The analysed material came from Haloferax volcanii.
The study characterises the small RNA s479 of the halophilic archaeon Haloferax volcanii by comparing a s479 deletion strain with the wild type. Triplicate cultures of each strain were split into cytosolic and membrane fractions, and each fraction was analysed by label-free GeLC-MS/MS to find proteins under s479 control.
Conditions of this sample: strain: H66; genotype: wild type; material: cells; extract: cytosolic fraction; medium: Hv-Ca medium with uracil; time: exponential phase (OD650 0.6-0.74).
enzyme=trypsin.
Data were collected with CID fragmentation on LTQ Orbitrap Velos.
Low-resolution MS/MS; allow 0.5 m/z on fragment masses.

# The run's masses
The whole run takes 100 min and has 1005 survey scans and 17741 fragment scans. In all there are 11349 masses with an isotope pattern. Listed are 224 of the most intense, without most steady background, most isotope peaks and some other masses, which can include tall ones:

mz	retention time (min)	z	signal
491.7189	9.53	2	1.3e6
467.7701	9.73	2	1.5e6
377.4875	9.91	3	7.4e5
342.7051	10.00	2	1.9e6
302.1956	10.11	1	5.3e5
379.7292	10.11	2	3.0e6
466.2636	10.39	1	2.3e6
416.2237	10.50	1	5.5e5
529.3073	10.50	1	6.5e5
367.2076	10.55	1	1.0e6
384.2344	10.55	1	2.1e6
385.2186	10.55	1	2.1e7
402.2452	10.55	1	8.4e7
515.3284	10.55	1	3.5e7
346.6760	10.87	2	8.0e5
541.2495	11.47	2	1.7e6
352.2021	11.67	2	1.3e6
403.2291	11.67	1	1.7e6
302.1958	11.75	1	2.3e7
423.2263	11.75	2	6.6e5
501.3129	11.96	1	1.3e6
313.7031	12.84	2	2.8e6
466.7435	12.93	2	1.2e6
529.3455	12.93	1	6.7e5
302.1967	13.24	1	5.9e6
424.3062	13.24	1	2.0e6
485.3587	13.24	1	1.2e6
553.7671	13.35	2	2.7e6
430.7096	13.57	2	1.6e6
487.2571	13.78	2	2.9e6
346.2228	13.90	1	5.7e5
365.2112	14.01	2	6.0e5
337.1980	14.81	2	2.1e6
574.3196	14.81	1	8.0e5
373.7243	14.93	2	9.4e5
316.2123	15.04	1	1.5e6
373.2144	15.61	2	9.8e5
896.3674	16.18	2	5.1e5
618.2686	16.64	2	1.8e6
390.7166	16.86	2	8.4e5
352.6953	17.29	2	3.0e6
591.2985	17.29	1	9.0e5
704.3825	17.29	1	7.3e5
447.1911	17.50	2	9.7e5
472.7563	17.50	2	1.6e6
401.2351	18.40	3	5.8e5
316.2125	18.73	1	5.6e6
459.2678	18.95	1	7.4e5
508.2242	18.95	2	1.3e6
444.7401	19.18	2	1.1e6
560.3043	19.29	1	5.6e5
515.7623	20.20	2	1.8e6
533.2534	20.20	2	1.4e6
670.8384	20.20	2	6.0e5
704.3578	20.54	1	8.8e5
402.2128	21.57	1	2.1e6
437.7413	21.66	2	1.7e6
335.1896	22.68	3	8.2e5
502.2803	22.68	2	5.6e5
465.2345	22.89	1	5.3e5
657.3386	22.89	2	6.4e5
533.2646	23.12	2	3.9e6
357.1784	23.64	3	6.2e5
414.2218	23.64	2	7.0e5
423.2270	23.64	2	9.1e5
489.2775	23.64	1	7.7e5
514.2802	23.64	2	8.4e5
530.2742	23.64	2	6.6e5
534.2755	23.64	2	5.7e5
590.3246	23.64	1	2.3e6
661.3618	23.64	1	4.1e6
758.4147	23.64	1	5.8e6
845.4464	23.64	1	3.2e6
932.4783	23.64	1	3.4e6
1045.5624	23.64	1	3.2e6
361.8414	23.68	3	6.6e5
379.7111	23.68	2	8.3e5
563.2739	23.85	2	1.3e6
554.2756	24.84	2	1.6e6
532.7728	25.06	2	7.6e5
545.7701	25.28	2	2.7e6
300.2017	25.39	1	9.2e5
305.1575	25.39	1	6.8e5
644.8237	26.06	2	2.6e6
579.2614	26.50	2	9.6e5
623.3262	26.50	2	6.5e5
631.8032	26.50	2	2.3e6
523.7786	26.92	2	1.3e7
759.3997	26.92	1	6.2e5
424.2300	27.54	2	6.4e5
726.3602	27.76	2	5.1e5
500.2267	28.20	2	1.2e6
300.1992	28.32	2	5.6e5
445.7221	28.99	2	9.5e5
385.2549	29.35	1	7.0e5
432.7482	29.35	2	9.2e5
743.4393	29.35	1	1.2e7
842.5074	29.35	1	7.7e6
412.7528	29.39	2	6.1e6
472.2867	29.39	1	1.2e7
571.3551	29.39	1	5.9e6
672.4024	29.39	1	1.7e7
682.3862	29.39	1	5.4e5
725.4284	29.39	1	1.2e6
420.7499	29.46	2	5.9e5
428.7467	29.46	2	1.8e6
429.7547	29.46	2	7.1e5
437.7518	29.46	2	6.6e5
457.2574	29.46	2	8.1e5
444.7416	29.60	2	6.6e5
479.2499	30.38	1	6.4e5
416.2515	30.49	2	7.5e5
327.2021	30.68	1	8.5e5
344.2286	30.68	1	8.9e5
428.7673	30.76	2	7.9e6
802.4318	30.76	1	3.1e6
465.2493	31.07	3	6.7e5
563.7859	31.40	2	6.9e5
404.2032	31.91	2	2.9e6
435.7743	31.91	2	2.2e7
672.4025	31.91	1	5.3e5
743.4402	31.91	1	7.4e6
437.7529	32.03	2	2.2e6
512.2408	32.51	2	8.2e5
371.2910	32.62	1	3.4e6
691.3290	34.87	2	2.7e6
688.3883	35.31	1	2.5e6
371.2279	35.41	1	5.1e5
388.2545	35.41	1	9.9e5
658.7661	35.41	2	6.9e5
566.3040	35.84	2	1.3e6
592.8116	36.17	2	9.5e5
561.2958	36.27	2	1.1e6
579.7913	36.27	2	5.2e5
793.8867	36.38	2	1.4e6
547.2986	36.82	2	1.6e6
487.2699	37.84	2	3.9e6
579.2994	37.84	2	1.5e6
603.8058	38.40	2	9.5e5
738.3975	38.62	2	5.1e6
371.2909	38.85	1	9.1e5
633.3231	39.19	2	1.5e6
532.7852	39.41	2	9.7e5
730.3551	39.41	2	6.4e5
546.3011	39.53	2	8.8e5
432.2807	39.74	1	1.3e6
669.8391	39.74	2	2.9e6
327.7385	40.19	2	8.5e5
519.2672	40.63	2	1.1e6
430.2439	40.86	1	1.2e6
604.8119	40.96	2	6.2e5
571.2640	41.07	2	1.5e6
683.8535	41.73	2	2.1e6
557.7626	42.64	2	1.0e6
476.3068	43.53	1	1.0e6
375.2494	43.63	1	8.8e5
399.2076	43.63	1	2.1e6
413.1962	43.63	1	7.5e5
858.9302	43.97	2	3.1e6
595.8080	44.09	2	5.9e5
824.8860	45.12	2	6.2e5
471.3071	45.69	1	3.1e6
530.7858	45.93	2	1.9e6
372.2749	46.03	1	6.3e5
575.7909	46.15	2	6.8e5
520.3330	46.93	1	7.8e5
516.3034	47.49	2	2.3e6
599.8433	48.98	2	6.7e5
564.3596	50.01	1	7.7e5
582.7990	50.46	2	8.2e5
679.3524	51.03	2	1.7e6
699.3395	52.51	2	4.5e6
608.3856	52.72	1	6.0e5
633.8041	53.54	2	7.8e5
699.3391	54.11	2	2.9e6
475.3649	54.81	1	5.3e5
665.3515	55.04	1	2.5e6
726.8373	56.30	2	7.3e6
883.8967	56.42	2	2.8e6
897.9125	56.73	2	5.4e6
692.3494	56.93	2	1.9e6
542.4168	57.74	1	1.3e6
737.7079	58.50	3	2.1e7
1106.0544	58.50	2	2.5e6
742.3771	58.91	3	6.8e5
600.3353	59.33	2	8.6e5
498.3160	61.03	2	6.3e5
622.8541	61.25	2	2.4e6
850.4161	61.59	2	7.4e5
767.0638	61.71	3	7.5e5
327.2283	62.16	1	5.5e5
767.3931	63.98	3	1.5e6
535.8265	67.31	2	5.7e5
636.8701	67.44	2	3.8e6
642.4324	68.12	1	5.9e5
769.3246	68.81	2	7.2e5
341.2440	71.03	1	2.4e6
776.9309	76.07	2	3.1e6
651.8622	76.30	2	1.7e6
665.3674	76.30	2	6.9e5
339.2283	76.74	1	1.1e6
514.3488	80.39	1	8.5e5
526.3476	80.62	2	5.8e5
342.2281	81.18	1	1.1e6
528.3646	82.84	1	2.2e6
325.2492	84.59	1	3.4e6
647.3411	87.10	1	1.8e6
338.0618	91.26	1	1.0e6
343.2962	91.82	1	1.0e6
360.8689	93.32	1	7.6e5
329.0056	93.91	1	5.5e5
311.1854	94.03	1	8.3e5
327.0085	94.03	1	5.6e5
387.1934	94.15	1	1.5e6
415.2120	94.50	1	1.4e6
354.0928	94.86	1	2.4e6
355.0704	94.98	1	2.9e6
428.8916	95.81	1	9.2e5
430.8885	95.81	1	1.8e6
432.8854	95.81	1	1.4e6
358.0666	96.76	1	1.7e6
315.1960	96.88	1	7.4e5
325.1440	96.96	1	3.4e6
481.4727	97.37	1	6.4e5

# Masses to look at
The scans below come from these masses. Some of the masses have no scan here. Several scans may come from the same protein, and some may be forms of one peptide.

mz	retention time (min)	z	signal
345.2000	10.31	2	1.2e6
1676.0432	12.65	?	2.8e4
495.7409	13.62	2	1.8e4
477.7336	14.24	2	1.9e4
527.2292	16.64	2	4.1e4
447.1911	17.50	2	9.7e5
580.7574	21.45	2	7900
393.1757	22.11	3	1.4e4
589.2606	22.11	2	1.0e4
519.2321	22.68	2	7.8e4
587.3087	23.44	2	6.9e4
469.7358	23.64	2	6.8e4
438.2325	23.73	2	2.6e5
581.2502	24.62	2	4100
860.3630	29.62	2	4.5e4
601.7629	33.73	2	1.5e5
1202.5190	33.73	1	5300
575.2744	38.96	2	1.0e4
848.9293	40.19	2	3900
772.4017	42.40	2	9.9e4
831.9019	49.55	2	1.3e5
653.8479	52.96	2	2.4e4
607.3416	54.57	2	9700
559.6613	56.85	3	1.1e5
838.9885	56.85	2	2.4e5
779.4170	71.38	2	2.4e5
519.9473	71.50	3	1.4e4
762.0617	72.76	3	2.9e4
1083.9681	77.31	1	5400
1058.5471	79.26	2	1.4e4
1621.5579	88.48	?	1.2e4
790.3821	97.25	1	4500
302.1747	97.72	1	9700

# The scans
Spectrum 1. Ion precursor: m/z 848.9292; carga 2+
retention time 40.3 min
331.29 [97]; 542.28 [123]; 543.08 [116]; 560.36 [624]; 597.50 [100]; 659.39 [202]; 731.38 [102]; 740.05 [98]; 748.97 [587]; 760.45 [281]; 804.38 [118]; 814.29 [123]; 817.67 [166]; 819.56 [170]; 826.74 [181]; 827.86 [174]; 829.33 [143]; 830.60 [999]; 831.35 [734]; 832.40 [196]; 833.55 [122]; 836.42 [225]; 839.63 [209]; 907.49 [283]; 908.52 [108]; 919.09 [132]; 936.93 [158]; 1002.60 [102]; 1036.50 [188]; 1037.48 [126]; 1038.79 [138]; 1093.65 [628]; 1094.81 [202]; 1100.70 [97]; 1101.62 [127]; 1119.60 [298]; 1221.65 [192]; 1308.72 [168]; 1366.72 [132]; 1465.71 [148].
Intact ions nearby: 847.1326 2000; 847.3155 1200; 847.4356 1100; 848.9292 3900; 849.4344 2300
Peak labels: 331.29 = y3+, 560.36 = y5+, 659.39 = y6+, 760.45 = y7+, 907.49 = y8+, 1036.50 = y9+, 1093.65 = y10+, 1221.65 = y11+, 1308.72 = y12+, 748.97 = y14++, 1366.72 = b13+, 1465.71 = b14+, 542.28 = y5-H2O+, 740.05 = y14-H2O++, 1119.60 = b11-H2O+, 908.52 = y8+ M+1, 1037.48 = y9+ M+1, 1094.81 = y10+ M+1
Proposed peptide: TVSTSQGEFTVTQVGR
Estimated probability: 0.99

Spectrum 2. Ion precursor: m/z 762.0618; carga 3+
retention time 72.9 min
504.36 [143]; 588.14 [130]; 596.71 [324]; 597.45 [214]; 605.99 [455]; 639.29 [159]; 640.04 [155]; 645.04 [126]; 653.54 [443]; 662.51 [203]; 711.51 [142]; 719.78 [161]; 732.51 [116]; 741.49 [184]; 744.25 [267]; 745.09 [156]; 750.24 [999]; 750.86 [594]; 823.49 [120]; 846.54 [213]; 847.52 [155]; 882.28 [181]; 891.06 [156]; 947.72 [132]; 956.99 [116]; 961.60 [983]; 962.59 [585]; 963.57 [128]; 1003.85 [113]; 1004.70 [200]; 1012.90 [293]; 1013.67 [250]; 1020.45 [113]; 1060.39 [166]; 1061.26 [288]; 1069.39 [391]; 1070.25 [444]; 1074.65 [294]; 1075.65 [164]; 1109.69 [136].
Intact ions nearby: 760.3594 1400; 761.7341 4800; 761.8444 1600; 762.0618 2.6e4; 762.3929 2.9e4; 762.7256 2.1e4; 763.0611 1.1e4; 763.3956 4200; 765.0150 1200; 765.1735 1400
Peak labels: no assignments
Proposed peptide: no reliable match

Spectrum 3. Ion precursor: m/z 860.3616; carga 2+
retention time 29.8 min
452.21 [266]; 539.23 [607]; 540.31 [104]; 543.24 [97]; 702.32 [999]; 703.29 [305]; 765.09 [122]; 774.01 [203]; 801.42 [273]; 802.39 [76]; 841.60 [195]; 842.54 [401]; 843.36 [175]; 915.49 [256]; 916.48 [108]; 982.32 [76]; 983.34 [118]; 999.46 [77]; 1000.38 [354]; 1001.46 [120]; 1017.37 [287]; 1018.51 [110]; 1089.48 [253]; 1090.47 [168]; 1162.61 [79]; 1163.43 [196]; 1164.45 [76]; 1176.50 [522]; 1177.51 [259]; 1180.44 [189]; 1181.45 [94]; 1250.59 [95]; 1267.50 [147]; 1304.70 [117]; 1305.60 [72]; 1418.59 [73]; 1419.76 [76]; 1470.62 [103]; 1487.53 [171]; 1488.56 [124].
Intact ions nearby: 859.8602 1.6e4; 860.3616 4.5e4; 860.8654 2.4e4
Peak labels: no assignments
Proposed peptide: no confident match

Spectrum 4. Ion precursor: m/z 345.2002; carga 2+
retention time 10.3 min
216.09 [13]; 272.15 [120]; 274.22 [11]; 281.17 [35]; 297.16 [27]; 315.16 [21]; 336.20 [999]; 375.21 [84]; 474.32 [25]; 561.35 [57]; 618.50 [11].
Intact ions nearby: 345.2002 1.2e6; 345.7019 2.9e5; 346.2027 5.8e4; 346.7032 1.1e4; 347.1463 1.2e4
Peak labels: 274.22 = y2+, 375.21 = y3+, 474.32 = y4+, 561.35 = y5+, 281.17 = y5++, 216.09 = b3+, 315.16 = b4+, 272.15 = y5-H2O++, 297.16 = b4-H2O+, 336.20 = precursor-H2O++
Proposed peptide: AGSVTVR
Estimated probability: 0.99

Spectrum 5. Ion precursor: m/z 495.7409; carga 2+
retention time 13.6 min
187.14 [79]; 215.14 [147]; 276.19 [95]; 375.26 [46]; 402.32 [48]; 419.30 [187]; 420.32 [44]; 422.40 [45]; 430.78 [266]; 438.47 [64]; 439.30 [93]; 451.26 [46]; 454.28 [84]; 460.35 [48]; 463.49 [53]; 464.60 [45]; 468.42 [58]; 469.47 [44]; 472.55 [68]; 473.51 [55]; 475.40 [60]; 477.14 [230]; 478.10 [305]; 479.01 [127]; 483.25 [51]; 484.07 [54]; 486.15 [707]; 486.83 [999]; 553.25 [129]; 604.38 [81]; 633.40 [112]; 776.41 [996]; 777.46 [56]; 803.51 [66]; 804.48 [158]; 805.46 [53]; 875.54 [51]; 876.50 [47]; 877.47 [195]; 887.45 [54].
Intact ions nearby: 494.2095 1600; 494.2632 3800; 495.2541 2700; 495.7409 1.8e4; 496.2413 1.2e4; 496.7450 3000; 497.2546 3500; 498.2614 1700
Peak labels: 475.40 = y5+, 604.38 = y6+, 776.41 = y8+, 877.47 = y9+, 439.30 = y9++, 215.14 = b2+, 187.14 = a2+, 486.83 = precursor-H2O++, 777.46 = y8+ M+1
Proposed peptide: LTGDEADAAK
Estimated probability: 0.90

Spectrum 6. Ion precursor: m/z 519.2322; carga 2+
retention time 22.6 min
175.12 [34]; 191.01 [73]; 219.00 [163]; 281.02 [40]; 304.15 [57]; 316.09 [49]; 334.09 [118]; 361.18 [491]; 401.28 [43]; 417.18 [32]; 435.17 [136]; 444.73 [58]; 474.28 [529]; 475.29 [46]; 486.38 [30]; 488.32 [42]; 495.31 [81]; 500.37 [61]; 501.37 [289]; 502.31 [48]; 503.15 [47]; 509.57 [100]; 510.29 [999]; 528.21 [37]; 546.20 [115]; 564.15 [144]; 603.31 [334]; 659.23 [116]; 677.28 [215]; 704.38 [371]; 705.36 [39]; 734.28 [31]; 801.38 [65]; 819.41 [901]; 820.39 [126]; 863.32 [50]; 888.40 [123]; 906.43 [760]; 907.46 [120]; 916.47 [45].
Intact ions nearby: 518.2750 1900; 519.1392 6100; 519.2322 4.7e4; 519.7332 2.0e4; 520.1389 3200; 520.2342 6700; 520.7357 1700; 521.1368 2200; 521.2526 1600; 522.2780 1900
Peak labels: 175.12 = y1+, 304.15 = y2+, 361.18 = y3+, 474.28 = y4+, 603.31 = y5+, 704.38 = y6+, 819.41 = y7+, 906.43 = y8+, 219.00 = b2+, 334.09 = b3+, 435.17 = b4+, 564.15 = b5+, 677.28 = b6+, 734.28 = b7+, 863.32 = b8+, 801.38 = y7-H2O+, 401.28 = y7-H2O++, 888.40 = y8-H2O+, 444.73 = y8-H2O++, 316.09 = b3-H2O+, 417.18 = b4-H2O+, 546.20 = b5-H2O+, 659.23 = b6-H2O+, 191.01 = a2+, 510.29 = precursor-H2O++, 475.29 = y4+ M+1, 705.36 = y6+ M+1, 820.39 = y7+ M+1, 907.46 = y8+ M+1
Proposed peptide: MSDTELGER
Estimated probability: 0.99

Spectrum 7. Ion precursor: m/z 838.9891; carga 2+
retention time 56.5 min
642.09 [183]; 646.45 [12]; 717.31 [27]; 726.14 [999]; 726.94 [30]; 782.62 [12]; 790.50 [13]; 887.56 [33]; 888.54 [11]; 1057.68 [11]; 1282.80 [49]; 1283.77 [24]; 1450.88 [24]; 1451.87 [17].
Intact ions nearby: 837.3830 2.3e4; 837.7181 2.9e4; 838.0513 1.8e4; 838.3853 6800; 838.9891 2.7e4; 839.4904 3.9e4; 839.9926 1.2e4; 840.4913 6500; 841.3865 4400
Peak labels: 646.45 = y6+, 887.56 = y9+, 1057.68 = y11+, 1282.80 = y13+, 642.09 = y13++, 1450.88 = y15+, 726.14 = y15++, 790.50 = b8+, 888.54 = y9+ M+1, 1283.77 = y13+ M+1, 1451.87 = y15+ M+1
Proposed peptide: IIPAPQGLGLAAAETVR
Estimated probability: 0.90

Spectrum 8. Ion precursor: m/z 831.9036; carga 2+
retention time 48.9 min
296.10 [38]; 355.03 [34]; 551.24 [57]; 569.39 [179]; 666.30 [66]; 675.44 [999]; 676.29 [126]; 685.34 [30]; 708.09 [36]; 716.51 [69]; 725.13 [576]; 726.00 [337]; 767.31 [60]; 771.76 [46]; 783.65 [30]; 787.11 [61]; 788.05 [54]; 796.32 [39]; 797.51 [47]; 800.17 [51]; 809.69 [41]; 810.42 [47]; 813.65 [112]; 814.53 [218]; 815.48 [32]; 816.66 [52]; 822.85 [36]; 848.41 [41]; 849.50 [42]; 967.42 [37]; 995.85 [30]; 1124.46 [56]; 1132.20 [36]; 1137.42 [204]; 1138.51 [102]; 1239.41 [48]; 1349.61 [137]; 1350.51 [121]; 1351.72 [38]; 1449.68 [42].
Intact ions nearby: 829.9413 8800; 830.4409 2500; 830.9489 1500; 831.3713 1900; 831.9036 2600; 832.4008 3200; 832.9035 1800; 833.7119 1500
Peak labels: 848.41 = y8+, 1124.46 = y10+, 1239.41 = y11+, 1449.68 = y13+, 725.13 = y13++, 797.51 = b7-H2O+, 822.85 = precursor-H2O++
Proposed peptide: VNPIDFENSEGNLSK
Estimated probability: 0.90
Other possibilities: LTVPDPSGETDGAFTR (confidence 0.05)

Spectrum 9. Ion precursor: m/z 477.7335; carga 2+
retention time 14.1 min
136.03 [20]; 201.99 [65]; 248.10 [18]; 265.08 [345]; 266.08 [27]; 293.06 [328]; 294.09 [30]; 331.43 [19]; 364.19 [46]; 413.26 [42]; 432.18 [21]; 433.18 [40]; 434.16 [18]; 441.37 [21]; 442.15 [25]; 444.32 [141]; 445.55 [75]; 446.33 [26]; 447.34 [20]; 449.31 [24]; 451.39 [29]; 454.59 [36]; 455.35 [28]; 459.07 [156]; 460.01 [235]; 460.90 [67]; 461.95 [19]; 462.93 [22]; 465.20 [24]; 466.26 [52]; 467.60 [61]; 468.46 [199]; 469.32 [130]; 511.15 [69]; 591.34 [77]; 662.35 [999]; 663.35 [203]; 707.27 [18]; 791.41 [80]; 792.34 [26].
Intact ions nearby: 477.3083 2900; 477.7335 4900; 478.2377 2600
Peak labels: 248.10 = y2+, 444.32 = y4+, 591.34 = y5+, 662.35 = y6+, 791.41 = y7+, 293.06 = b2+, 364.19 = b3+, 511.15 = b4+, 707.27 = b6+, 265.08 = a2+, 468.46 = precursor-H2O++, 663.35 = y6+ M+1, 792.34 = y7+ M+1
Proposed peptide: YEAM[Oxidation]PVTK
Estimated probability: 0.99

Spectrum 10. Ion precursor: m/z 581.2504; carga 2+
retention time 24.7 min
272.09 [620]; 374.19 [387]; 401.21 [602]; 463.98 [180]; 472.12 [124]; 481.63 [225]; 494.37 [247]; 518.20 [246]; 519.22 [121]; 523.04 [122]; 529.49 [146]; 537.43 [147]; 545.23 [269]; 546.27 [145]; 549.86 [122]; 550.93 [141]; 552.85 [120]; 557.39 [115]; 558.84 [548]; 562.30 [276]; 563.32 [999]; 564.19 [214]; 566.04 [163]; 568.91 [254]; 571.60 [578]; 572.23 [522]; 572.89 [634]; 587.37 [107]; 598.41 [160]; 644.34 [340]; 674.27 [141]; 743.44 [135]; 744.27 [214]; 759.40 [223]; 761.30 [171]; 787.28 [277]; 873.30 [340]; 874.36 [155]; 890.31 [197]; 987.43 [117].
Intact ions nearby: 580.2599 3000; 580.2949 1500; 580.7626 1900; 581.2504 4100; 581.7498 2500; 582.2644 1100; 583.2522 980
Peak labels: 401.21 = y3+, 587.37 = y4+, 644.34 = y5+, 759.40 = y6+, 873.30 = y7+, 494.37 = y8++, 518.20 = b5+, 761.30 = b7+, 890.31 = b8+, 744.27 = b7-NH3+, 272.09 = y2+ or b3-NH3+, 987.43 = y8+ or b9+, 572.23 = precursor-H2O++, 874.36 = y7+ M+1
Proposed peptide: SSNNN[Deamidated]GWEPR
Estimated probability: 0.98

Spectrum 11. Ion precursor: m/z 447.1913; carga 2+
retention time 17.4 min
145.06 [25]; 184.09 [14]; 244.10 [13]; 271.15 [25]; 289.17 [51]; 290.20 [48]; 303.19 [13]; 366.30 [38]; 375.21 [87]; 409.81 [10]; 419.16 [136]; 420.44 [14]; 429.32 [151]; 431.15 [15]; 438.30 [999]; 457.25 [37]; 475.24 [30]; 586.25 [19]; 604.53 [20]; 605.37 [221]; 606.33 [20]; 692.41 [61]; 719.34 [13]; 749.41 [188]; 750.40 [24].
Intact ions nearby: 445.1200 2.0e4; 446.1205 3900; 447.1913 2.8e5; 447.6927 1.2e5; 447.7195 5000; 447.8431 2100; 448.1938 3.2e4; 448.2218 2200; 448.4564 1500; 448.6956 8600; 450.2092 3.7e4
Peak labels: 290.20 = y2+, 419.16 = y3+, 605.37 = y4+, 692.41 = y5+, 749.41 = y6+, 375.21 = y6++, 145.06 = b2+, 289.17 = b4+, 475.24 = b5+, 719.34 = b7+, 366.30 = y6-H2O++, 184.09 = b3-H2O+, 271.15 = b4-H2O+, 457.25 = b5-H2O+, 586.25 = b6-H2O+, 438.30 = precursor-H2O++, 606.33 = y4+ M+1, 750.40 = y6+ M+1
Proposed peptide: GSGSWEDR
Estimated probability: 0.99

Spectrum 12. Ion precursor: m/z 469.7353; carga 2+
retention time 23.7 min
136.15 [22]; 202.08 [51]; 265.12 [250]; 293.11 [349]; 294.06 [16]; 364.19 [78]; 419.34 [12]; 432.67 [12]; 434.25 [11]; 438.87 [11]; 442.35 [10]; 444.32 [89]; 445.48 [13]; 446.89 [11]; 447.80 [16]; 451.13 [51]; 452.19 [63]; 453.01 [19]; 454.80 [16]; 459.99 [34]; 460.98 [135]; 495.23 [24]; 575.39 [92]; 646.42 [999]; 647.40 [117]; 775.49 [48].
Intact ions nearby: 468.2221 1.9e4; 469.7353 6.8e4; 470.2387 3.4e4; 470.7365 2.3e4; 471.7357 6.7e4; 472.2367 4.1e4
Compared with scan 9, the neutral mass is about 16.00 Da lighter. Shared peaks include that scan's b2+, b3+ and y4+. Shifted by that mass: that scan's b4+ to 495.23, y5+ to 575.39, y6+ to 646.42, y7+ to 775.49.
Peak labels: 444.32 = y4+, 575.39 = y5+, 646.42 = y6+, 775.49 = y7+, 293.11 = b2+, 364.19 = b3+, 495.23 = b4+, 265.12 = a2+, 460.98 = precursor-H2O++, 445.48 = y4+ M+1, 647.40 = y6+ M+1
Proposed peptide: YEAMPVTK
Estimated probability: 0.99

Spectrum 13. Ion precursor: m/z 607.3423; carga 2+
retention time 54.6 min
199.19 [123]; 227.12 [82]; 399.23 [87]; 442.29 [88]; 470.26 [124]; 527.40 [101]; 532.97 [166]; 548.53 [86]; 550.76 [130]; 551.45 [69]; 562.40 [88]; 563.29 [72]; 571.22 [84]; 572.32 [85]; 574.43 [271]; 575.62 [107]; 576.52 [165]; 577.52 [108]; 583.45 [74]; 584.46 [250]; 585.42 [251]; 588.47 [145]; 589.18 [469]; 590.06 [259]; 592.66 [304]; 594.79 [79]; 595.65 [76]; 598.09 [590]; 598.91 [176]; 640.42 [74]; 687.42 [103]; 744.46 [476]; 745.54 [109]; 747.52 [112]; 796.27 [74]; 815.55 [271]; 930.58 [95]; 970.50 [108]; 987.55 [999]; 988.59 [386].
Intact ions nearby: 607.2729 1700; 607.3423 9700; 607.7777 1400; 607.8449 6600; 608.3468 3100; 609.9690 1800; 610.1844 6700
Peak labels: 574.43 = y6+, 687.42 = y7+, 744.46 = y8+, 815.55 = y9+, 930.58 = y10+, 987.55 = y11+, 550.76 = y12++, 227.12 = b2+, 399.23 = b4+, 470.26 = b5+, 527.40 = b6+, 640.42 = b7+, 970.50 = y11-NH3+, 199.19 = a2+, 442.29 = a5+ or y5-NH3+, 598.09 = precursor-H2O++, 575.62 = y6+ M+1, 745.54 = y8+ M+1, 988.59 = y11+ M+1
Proposed peptide: LLGDAGLDLAGAK
Estimated probability: 0.99

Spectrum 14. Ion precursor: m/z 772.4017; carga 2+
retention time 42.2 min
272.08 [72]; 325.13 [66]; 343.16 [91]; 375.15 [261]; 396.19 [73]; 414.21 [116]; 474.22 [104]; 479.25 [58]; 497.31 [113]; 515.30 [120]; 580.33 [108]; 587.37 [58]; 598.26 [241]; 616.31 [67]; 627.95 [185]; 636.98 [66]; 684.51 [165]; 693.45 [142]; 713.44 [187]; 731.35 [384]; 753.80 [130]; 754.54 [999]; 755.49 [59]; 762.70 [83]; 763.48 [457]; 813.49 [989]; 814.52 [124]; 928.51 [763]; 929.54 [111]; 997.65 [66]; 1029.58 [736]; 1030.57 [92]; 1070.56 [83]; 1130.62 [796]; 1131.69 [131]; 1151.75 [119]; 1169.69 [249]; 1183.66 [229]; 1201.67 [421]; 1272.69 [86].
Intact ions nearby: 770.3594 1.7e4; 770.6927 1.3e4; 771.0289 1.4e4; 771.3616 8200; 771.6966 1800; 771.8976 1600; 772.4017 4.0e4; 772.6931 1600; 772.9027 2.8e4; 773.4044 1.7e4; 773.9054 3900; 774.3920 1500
Peak labels: 375.15 = y3+, 474.22 = y4+, 587.37 = y5+, 813.49 = y7+, 928.51 = y8+, 1029.58 = y9+, 1130.62 = y10+, 1201.67 = y11+, 1272.69 = y12+, 636.98 = y12++, 693.45 = y13++, 272.08 = b3+, 343.16 = b4+, 414.21 = b5+, 515.30 = b6+, 616.31 = b7+, 731.35 = b8+, 1070.56 = b11+, 1169.69 = b12+, 1183.66 = y11-H2O+, 627.95 = y12-H2O++, 684.51 = y13-H2O++, 325.13 = b4-H2O+, 396.19 = b5-H2O+, 497.31 = b6-H2O+, 713.44 = b8-H2O+, 763.48 = precursor-H2O++, 814.52 = y7+ M+1, 929.54 = y8+ M+1, 1030.57 = y9+ M+1, 1131.69 = y10+ M+1
Proposed peptide: SALAATTDPELVAER
Estimated probability: 0.99

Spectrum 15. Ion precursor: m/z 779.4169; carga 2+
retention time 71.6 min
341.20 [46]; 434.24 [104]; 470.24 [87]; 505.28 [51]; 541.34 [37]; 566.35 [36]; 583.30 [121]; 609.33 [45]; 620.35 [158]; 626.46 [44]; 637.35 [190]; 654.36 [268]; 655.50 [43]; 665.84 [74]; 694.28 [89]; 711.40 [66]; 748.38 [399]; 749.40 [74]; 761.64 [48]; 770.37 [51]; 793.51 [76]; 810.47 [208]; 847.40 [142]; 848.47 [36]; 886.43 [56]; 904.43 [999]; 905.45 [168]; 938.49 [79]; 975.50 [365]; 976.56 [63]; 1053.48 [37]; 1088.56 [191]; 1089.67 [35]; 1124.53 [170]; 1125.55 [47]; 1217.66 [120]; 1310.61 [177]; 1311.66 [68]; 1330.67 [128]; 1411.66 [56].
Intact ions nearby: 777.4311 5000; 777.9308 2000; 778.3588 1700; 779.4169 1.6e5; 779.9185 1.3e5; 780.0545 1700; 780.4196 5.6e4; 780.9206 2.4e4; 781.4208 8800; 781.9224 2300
Peak labels: 434.24 = y3+, 505.28 = y4+, 620.35 = y5+, 748.38 = y6+, 847.40 = y7+, 904.43 = y8+, 975.50 = y9+, 1088.56 = y10+, 1217.66 = y11+, 609.33 = y11++, 1330.67 = y12+, 665.84 = y12++, 341.20 = b3+, 470.24 = b4+, 583.30 = b5+, 654.36 = b6+, 711.40 = b7+, 810.47 = b8+, 938.49 = b9+, 1053.48 = b10+, 1124.53 = b11+, 1310.61 = b12+, 1411.66 = b13+, 886.43 = y8-H2O+, 566.35 = b5-NH3+, 637.35 = b6-NH3+, 694.28 = b7-NH3+, 793.51 = b8-NH3+, 626.46 = a6+, 770.37 = precursor-H2O++, 655.50 = b6+ M+1, 749.40 = y6+ M+1, 848.47 = y7+ M+1, 905.45 = y8+ M+1, 976.56 = y9+ M+1, 1089.67 = y10+ M+1, 1125.55 = b11+ M+1, 1311.66 = b12+ M+1
Proposed peptide: NILELAGVQDAWTK
Estimated probability: 0.99

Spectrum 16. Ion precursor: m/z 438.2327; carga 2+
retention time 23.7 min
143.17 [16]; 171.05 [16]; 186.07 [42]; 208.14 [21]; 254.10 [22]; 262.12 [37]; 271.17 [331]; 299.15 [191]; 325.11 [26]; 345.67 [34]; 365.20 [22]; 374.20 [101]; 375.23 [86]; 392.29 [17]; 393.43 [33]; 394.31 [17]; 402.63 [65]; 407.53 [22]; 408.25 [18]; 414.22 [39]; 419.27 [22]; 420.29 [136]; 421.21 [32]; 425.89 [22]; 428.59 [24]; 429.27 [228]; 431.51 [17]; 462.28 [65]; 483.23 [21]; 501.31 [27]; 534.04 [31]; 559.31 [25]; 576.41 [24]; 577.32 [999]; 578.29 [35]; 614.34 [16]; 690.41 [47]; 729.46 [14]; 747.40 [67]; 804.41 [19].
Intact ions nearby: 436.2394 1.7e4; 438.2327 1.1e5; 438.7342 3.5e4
Peak labels: 262.12 = y2+, 375.23 = y3+, 462.28 = y4+, 577.32 = y5+, 690.41 = y6+, 345.67 = y6++, 747.40 = y7+, 374.20 = y7++, 186.07 = b3+, 299.15 = b4+, 414.22 = b5+, 501.31 = b6+, 614.34 = b7+, 559.31 = y5-H2O+, 483.23 = b6-H2O+, 271.17 = a4+, 429.27 = precursor-H2O++, 578.29 = y5+ M+1
Proposed peptide: AGGLN[Deamidated]SLSR
Estimated probability: 0.99

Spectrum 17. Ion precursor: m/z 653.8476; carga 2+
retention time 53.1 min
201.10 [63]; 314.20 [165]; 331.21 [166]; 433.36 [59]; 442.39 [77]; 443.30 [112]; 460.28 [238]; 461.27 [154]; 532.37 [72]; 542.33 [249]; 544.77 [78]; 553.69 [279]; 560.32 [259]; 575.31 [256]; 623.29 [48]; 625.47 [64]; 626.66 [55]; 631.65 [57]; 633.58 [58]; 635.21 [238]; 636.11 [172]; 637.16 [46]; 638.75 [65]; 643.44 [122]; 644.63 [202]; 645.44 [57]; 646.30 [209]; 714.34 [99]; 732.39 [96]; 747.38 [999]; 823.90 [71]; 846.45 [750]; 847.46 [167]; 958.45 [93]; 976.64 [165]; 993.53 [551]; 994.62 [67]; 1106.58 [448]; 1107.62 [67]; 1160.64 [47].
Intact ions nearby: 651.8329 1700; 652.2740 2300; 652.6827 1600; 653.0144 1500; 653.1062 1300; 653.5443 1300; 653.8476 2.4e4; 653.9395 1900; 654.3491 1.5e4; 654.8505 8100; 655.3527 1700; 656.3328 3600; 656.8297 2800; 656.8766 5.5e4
Peak labels: 331.21 = y3+, 460.28 = y4+, 575.31 = y5+, 646.30 = y6+, 747.38 = y7+, 846.45 = y8+, 993.53 = y9+, 1106.58 = y10+, 553.69 = y10++, 201.10 = b2+, 314.20 = b3+, 461.27 = b4+, 560.32 = b5+, 732.39 = b7+, 976.64 = b9+, 1160.64 = b11+, 544.77 = y10-H2O++, 443.30 = b4-H2O+, 542.33 = b5-H2O+, 643.44 = b6-H2O+, 714.34 = b7-H2O+, 958.45 = b9-H2O+, 433.36 = a4+, 532.37 = a5+, 644.63 = precursor-H2O++, 994.62 = y9+ M+1, 1107.62 = y10+ M+1
Proposed peptide: SILFVTADEPSK
Estimated probability: 0.99

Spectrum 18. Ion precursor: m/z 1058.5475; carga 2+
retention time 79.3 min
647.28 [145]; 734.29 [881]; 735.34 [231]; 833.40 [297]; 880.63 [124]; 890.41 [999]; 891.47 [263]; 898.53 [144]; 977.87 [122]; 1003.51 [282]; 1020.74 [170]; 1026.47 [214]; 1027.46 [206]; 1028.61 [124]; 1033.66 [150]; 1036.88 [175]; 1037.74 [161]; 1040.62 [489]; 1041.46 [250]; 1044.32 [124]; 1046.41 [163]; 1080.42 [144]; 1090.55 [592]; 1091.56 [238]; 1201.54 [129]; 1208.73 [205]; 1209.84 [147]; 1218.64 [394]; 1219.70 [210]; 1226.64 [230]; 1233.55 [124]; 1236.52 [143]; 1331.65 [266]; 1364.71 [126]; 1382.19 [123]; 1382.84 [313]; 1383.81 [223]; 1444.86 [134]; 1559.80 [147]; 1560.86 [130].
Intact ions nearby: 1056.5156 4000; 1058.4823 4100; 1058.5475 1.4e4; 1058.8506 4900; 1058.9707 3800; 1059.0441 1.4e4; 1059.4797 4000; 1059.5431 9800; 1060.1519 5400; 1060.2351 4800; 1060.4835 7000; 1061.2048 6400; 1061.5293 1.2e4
Peak labels: 647.28 = y5+, 734.29 = y6+, 833.40 = y7+, 890.41 = y8+, 1003.51 = y9+, 1090.55 = y10+, 1218.64 = y11+, 1331.65 = y12+, 1444.86 = y13+, 1559.80 = y14+, 898.53 = b8+, 1026.47 = b9+, 1226.64 = b11+, 1382.84 = b13+, 1201.54 = y11-NH3+, 1208.73 = b11-H2O+, 1364.71 = b13-H2O+, 735.34 = y6+ M+1, 891.47 = y8+ M+1, 1091.56 = y10+ M+1, 1209.84 = b11-H2O+ M+1, 1219.70 = y11+ M+1, 1383.81 = b13+ M+1, 1560.86 = y14+ M+1
Proposed peptide: TQEVVDLLQSLGVSDDIER
Estimated probability: 0.90

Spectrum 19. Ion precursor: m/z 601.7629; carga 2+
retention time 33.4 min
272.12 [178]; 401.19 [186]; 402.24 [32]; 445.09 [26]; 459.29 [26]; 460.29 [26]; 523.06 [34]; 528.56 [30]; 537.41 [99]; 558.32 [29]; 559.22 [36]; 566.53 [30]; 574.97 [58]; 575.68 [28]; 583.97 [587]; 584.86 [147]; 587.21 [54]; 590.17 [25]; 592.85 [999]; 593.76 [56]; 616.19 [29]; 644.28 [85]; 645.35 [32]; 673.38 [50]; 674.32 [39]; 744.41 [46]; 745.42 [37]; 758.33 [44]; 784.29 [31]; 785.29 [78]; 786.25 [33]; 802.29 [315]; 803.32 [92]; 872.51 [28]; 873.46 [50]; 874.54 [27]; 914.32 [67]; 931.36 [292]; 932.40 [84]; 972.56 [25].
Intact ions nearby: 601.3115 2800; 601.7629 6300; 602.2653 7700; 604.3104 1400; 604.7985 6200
Against scan 10, this peptide measures about 41.02 Da heavier. Shared peaks include scan 10's y3+, y4+ and y5+. Moved by the same mass: that scan's b5+ to 559.22, b7+ to 802.29, b8+ to 931.36.
Peak labels: 272.12 = y2+, 401.19 = y3+, 587.21 = y4+, 644.28 = y5+, 758.33 = y6+, 872.51 = y7+, 537.41 = y9++, 445.09 = b4+, 559.22 = b5+, 616.19 = b6+, 802.29 = b7+, 931.36 = b8+, 784.29 = b7-H2O+, 785.29 = b7-NH3+, 914.32 = b8-NH3+, 592.85 = precursor-H2O++, 402.24 = y3+ M+1, 645.35 = y5+ M+1, 786.25 = b7-NH3+ M+1, 803.32 = b7+ M+1, 932.40 = b8+ M+1
Proposed peptide: [Acetyl]-SSNNNGWEPR
Estimated probability: 0.99

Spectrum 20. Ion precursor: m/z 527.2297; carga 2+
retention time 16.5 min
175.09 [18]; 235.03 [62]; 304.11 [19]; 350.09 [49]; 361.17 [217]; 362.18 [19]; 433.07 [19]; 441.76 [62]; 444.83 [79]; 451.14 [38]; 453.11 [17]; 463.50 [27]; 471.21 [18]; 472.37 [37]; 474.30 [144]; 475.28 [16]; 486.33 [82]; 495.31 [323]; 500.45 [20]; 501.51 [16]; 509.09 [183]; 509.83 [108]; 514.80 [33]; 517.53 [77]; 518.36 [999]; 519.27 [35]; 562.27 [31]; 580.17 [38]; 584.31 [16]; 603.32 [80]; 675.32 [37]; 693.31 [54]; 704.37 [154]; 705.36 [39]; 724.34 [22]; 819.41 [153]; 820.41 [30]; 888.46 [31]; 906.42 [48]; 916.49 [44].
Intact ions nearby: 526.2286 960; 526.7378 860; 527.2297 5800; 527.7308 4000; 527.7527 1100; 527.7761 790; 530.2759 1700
Relative to scan 6, the neutral mass is about 15.99 Da heavier. Shared peaks include that scan's y1+, y3+, y4+, y5+, y6+, y7+ and y8+. Moved by the same mass: scan 6's b2+ to 235.03, b3+ to 350.09, b4+ to 451.14, b5+ to 580.17, b6+ to 693.31.
Peak labels: 175.09 = y1+, 361.17 = y3+, 474.30 = y4+, 603.32 = y5+, 704.37 = y6+, 819.41 = y7+, 906.42 = y8+, 235.03 = b2+, 350.09 = b3+, 451.14 = b4+, 580.17 = b5+, 693.31 = b6+, 888.46 = y8-H2O+, 444.83 = y8-H2O++, 562.27 = b5-H2O+, 675.32 = b6-H2O+, 518.36 = precursor-H2O++, 362.18 = y3+ M+1, 475.28 = y4+ M+1, 705.36 = y6+ M+1, 820.41 = y7+ M+1
Proposed peptide: M[Oxidation]SDTELGER
Estimated probability: 0.99

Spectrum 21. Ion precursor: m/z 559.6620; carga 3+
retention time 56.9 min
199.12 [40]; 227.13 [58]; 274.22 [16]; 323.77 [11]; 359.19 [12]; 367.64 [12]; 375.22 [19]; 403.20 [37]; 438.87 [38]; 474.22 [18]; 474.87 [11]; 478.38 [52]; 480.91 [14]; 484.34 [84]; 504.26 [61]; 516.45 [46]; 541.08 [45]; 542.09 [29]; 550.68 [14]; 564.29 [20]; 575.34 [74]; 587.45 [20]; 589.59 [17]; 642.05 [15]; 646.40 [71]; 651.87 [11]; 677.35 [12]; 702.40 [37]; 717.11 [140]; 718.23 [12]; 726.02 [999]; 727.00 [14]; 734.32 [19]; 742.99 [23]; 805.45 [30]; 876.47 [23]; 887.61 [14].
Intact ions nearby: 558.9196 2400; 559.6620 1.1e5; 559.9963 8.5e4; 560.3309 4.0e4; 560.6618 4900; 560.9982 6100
Peak labels: 504.26 = y4+, 575.34 = y5+, 646.40 = y6+, 726.02 = y15++, 227.13 = b2+, 516.45 = b11++, 587.45 = b13++, 702.40 = b15++, 717.11 = y15-H2O++, 742.99 = b16-H2O++, 199.12 = a2+
Proposed peptide: IIPAPQGLGLAAAETVR
Estimated probability: 0.99

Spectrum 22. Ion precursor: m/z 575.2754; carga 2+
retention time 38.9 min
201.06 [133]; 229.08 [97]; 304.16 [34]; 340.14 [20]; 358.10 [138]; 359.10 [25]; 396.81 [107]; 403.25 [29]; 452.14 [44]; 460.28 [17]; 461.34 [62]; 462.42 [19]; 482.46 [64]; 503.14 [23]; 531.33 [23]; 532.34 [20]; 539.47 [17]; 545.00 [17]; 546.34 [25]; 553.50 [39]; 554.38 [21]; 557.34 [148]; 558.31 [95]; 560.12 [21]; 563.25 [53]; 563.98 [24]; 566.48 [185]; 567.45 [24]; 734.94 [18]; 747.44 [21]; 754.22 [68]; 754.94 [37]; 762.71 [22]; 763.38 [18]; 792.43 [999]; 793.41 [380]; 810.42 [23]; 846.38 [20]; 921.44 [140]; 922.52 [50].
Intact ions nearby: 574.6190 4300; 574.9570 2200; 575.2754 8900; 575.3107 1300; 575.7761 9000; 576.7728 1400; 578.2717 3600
Peak labels: 304.16 = y2+, 403.25 = y3+, 792.43 = y6+, 396.81 = y6++, 921.44 = y7+, 461.34 = y7++, 229.08 = b2+, 358.10 = b3+, 747.44 = b6+, 846.38 = b7+, 340.14 = b3-H2O+, 201.06 = a2+, 566.48 = precursor-H2O++, 359.10 = b3+ M+1, 793.41 = y6+ M+1, 922.52 = y7+ M+1
Proposed peptide: DLEPEYVER
Estimated probability: 0.99

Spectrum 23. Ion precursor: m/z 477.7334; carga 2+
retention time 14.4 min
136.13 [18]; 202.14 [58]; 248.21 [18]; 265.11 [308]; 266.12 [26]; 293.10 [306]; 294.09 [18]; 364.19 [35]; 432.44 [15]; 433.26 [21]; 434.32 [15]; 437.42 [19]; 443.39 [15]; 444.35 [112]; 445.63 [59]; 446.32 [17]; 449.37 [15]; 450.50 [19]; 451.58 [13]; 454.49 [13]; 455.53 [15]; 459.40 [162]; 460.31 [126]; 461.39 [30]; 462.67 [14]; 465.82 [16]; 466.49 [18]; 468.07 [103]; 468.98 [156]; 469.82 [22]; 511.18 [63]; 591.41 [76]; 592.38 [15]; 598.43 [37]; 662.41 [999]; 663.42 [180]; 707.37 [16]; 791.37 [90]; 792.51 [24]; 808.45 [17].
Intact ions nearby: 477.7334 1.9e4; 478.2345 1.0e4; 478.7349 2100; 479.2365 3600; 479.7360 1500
Same precursor as scan 9 and at about the same time. Shared peaks include that scan's b3+, b4+, b6+, y2+, y4+, y5+, y6+ and y7+.
Peak labels: 248.21 = y2+, 444.35 = y4+, 591.41 = y5+, 662.41 = y6+, 791.37 = y7+, 293.10 = b2+, 364.19 = b3+, 511.18 = b4+, 707.37 = b6+, 265.11 = a2+, 468.98 = precursor-H2O++, 592.38 = y5+ M+1, 663.42 = y6+ M+1, 792.51 = y7+ M+1
Proposed peptide: YEAM[Oxidation]PVTK
Estimated probability: 0.99

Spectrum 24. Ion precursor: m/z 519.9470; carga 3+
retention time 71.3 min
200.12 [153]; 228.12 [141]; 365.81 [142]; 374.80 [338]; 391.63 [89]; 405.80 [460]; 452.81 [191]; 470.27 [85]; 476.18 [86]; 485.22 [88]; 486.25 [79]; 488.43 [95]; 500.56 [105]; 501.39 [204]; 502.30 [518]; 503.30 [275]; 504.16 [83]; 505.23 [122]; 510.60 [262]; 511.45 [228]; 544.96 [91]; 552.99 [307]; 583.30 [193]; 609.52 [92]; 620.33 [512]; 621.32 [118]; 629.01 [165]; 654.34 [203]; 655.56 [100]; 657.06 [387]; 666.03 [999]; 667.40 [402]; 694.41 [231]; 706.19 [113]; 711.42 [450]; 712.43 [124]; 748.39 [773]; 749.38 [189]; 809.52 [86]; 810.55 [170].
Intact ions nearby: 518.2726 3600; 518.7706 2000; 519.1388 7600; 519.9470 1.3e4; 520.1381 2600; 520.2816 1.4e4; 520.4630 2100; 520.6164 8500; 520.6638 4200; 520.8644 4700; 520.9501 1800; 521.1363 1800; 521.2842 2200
The same neutral mass as scan 15, in a different charge state and at about the same time. The peaks in common include scan 15's b6+, b7+, b8+, y4+, y5+, y6+, y11++ and y12++.
Peak labels: 505.23 = y4+, 620.33 = y5+, 748.39 = y6+, 374.80 = y6++, 452.81 = y8++, 488.43 = y9++, 544.96 = y10++, 609.52 = y11++, 666.03 = y12++, 228.12 = b2+, 470.27 = b4+, 583.30 = b5+, 654.34 = b6+, 711.42 = b7+, 810.55 = b8+, 405.80 = b8++, 200.12 = a2+, 621.32 = y5+ M+1, 712.43 = b7+ M+1, 749.38 = y6+ M+1
Proposed peptide: NILELAGVQDAWTK
Estimated probability: 0.99

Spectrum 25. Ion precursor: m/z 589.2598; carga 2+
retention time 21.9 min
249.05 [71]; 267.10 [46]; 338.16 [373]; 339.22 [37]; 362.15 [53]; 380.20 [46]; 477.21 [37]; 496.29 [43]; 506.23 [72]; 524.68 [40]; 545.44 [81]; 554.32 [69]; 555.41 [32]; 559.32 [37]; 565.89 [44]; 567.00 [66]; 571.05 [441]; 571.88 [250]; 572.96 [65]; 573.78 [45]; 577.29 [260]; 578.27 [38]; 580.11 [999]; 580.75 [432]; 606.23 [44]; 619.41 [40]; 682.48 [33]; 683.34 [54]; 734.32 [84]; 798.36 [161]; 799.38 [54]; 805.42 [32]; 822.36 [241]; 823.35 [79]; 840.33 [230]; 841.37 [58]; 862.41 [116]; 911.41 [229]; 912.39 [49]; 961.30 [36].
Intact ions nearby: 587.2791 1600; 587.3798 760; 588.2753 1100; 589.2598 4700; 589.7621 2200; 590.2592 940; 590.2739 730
Peak labels: 338.16 = y2+, 554.32 = y4+, 683.34 = y5+, 798.36 = y6+, 911.41 = y7+, 267.10 = b2+, 380.20 = b3+, 840.33 = b7+, 249.05 = b2-H2O+, 362.15 = b3-H2O+, 477.21 = b4-H2O+, 606.23 = b5-H2O+, 822.36 = b7-H2O+, 580.11 = precursor-H2O++, 555.41 = y4+ M+1, 799.38 = y6+ M+1, 823.35 = b7-H2O+ M+1, 841.37 = b7+ M+1, 912.39 = y7+ M+1
Proposed peptide: EHLDETDYR
Estimated probability: 0.99

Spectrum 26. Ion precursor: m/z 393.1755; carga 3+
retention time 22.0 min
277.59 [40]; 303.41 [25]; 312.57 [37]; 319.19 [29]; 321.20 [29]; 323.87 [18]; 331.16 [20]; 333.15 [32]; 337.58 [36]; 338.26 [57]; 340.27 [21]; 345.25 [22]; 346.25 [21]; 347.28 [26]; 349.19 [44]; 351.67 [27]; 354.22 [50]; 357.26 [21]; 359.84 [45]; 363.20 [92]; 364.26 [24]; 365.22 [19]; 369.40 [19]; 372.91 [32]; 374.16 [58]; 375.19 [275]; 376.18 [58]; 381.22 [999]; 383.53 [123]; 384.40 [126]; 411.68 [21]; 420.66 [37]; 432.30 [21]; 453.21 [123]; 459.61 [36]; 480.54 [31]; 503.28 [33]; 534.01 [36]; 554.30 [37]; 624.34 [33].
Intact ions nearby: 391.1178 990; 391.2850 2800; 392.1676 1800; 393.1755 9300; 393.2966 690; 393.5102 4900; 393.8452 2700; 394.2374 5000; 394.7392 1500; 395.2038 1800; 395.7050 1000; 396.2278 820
Peak labels: 338.26 = y2+, 453.21 = y3+, 554.30 = y4+, 624.34 = b5+, 363.20 = b6++
Proposed peptide: EHLDETDYR
Estimated probability: 0.90

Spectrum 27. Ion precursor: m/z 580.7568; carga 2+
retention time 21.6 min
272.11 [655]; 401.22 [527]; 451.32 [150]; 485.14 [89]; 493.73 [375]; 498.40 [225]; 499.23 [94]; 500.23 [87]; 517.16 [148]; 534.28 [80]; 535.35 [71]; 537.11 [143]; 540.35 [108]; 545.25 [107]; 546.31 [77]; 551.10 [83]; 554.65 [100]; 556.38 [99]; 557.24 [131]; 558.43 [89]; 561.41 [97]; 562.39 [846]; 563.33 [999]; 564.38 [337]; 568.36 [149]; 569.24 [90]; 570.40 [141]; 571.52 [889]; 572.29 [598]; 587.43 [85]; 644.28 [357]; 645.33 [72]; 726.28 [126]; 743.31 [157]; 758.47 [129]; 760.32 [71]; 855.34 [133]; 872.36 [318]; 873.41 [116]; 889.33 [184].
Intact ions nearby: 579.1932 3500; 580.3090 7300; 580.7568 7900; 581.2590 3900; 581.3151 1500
Relative to scan 19, this peptide measures about 42.01 Da lighter. The peaks in common include that scan's y2+, y3+, y5+, y6+ and y7+. Shifted by that mass: scan 19's b5+ to 517.16, b7+ to 760.32, b8+ to 889.33.
Peak labels: 272.11 = y2+, 401.22 = y3+, 644.28 = y5+, 758.47 = y6+, 872.36 = y7+, 493.73 = y8++, 517.16 = b5+, 760.32 = b7+, 889.33 = b8+, 855.34 = y7-NH3+, 557.24 = b6-NH3+, 743.31 = b7-NH3+, 571.52 = precursor-H2O++, 645.33 = y5+ M+1, 873.41 = y7+ M+1
Proposed peptide: SSNNNGWEPR
Estimated probability: 0.99

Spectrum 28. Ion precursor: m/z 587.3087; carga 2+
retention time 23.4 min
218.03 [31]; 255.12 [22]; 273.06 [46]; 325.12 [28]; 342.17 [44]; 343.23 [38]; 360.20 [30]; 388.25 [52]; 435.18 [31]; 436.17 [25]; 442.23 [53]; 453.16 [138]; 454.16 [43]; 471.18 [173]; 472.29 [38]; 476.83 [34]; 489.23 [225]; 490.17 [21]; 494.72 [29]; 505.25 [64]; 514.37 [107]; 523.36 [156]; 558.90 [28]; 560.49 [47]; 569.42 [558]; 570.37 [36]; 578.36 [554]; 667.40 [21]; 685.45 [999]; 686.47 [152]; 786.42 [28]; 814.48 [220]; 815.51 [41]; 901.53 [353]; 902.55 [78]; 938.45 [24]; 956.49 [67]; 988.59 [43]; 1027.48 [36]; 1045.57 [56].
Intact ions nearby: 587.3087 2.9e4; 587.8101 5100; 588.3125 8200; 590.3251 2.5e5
Peak labels: no assignments
Proposed peptide: none found

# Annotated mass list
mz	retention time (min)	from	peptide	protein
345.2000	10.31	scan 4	AGSVTVR	rps5
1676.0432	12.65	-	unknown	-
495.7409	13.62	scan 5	LTGDEADAAK	3-hydroxybutyryl-CoA dehydrogenase (A0A8T5BYK4)
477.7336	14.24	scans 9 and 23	YEAM[Oxidation]PVTK	Lrp/AsnC family transcriptional regulator (A0A8T5C575)
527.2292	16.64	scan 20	M[Oxidation]SDTELGER	Lrp/AsnC family transcriptional regulator (A0A8T5C575)
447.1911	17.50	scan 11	GSGSWEDR	rps5
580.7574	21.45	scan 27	SSNNNGWEPR	rps5
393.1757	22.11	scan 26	EHLDETDYR	Lrp/AsnC family transcriptional regulator (A0A8T5C575)
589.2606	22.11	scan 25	EHLDETDYR	Lrp/AsnC family transcriptional regulator (A0A8T5C575)
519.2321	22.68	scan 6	MSDTELGER	Lrp/AsnC family transcriptional regulator (A0A8T5C575)
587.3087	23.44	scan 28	unknown	-
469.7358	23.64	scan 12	YEAMPVTK	Lrp/AsnC family transcriptional regulator (A0A8T5C575)
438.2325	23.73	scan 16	AGGLN[Deamidated]SLSR	rps5
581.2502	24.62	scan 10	SSNNN[Deamidated]GWEPR	rps5
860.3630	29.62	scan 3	unknown	-
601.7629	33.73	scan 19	[Acetyl]-SSNNNGWEPR	rps5
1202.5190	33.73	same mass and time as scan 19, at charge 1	[Acetyl]-SSNNNGWEPR	rps5
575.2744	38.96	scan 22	DLEPEYVER	3-hydroxybutyryl-CoA dehydrogenase (A0A8T5BYK4)
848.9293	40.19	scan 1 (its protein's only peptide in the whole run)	TVSTSQGEFTVTQVGR	Cell surface protein (A0A8T5C1M5) (rests on one peptide)
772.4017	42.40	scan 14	SALAATTDPELVAER	rpl4
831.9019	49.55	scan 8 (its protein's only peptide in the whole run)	VNPIDFENSEGNLSK	purB (rests on one peptide)
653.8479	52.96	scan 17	SILFVTADEPSK	rpl4
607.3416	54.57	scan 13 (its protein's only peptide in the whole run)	LLGDAGLDLAGAK	Class I SAM-dependent methyltransferase (A0A8T5D0E9) (rests on one peptide)
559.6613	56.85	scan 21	IIPAPQGLGLAAAETVR	rps5
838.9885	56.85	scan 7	IIPAPQGLGLAAAETVR	rps5
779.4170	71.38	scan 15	NILELAGVQDAWTK	rps5
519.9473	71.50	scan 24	NILELAGVQDAWTK	rps5
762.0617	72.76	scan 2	unknown	-
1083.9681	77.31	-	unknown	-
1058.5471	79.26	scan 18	TQEVVDLLQSLGVSDDIER	rpl4
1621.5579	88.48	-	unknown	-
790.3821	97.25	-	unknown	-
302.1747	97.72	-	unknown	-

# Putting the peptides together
- Scans 4, 7, 10, 11, 15, 16, 19, 21, 24 and 27: 6 peptides of Small ribosomal subunit protein uS5 (rps5, A0A8T5BXG0). These scans cover residues 2-11, 115-131 and 137-174 of its 214 residues.
- Scans 5 and 22: 2 peptides of 3-hydroxybutyryl-CoA dehydrogenase (JK351_01695, A0A8T5BYK4). These scans cover residues 37-45 and 63-72 of its 286 residues.
- Scans 6, 9, 12, 20, 23, 25 and 26: 3 peptides of Lrp/AsnC family transcriptional regulator (JK351_17830, A0A8T5C575). These scans cover residues 23-31, 42-50 and 156-163 of its 174 residues.
- Scans 14, 17 and 18: 3 peptides of Large ribosomal subunit protein uL4 (rpl4, A0A8T5C0P7). These scans cover residues 113-127, 151-169 and 193-204 of its 248 residues.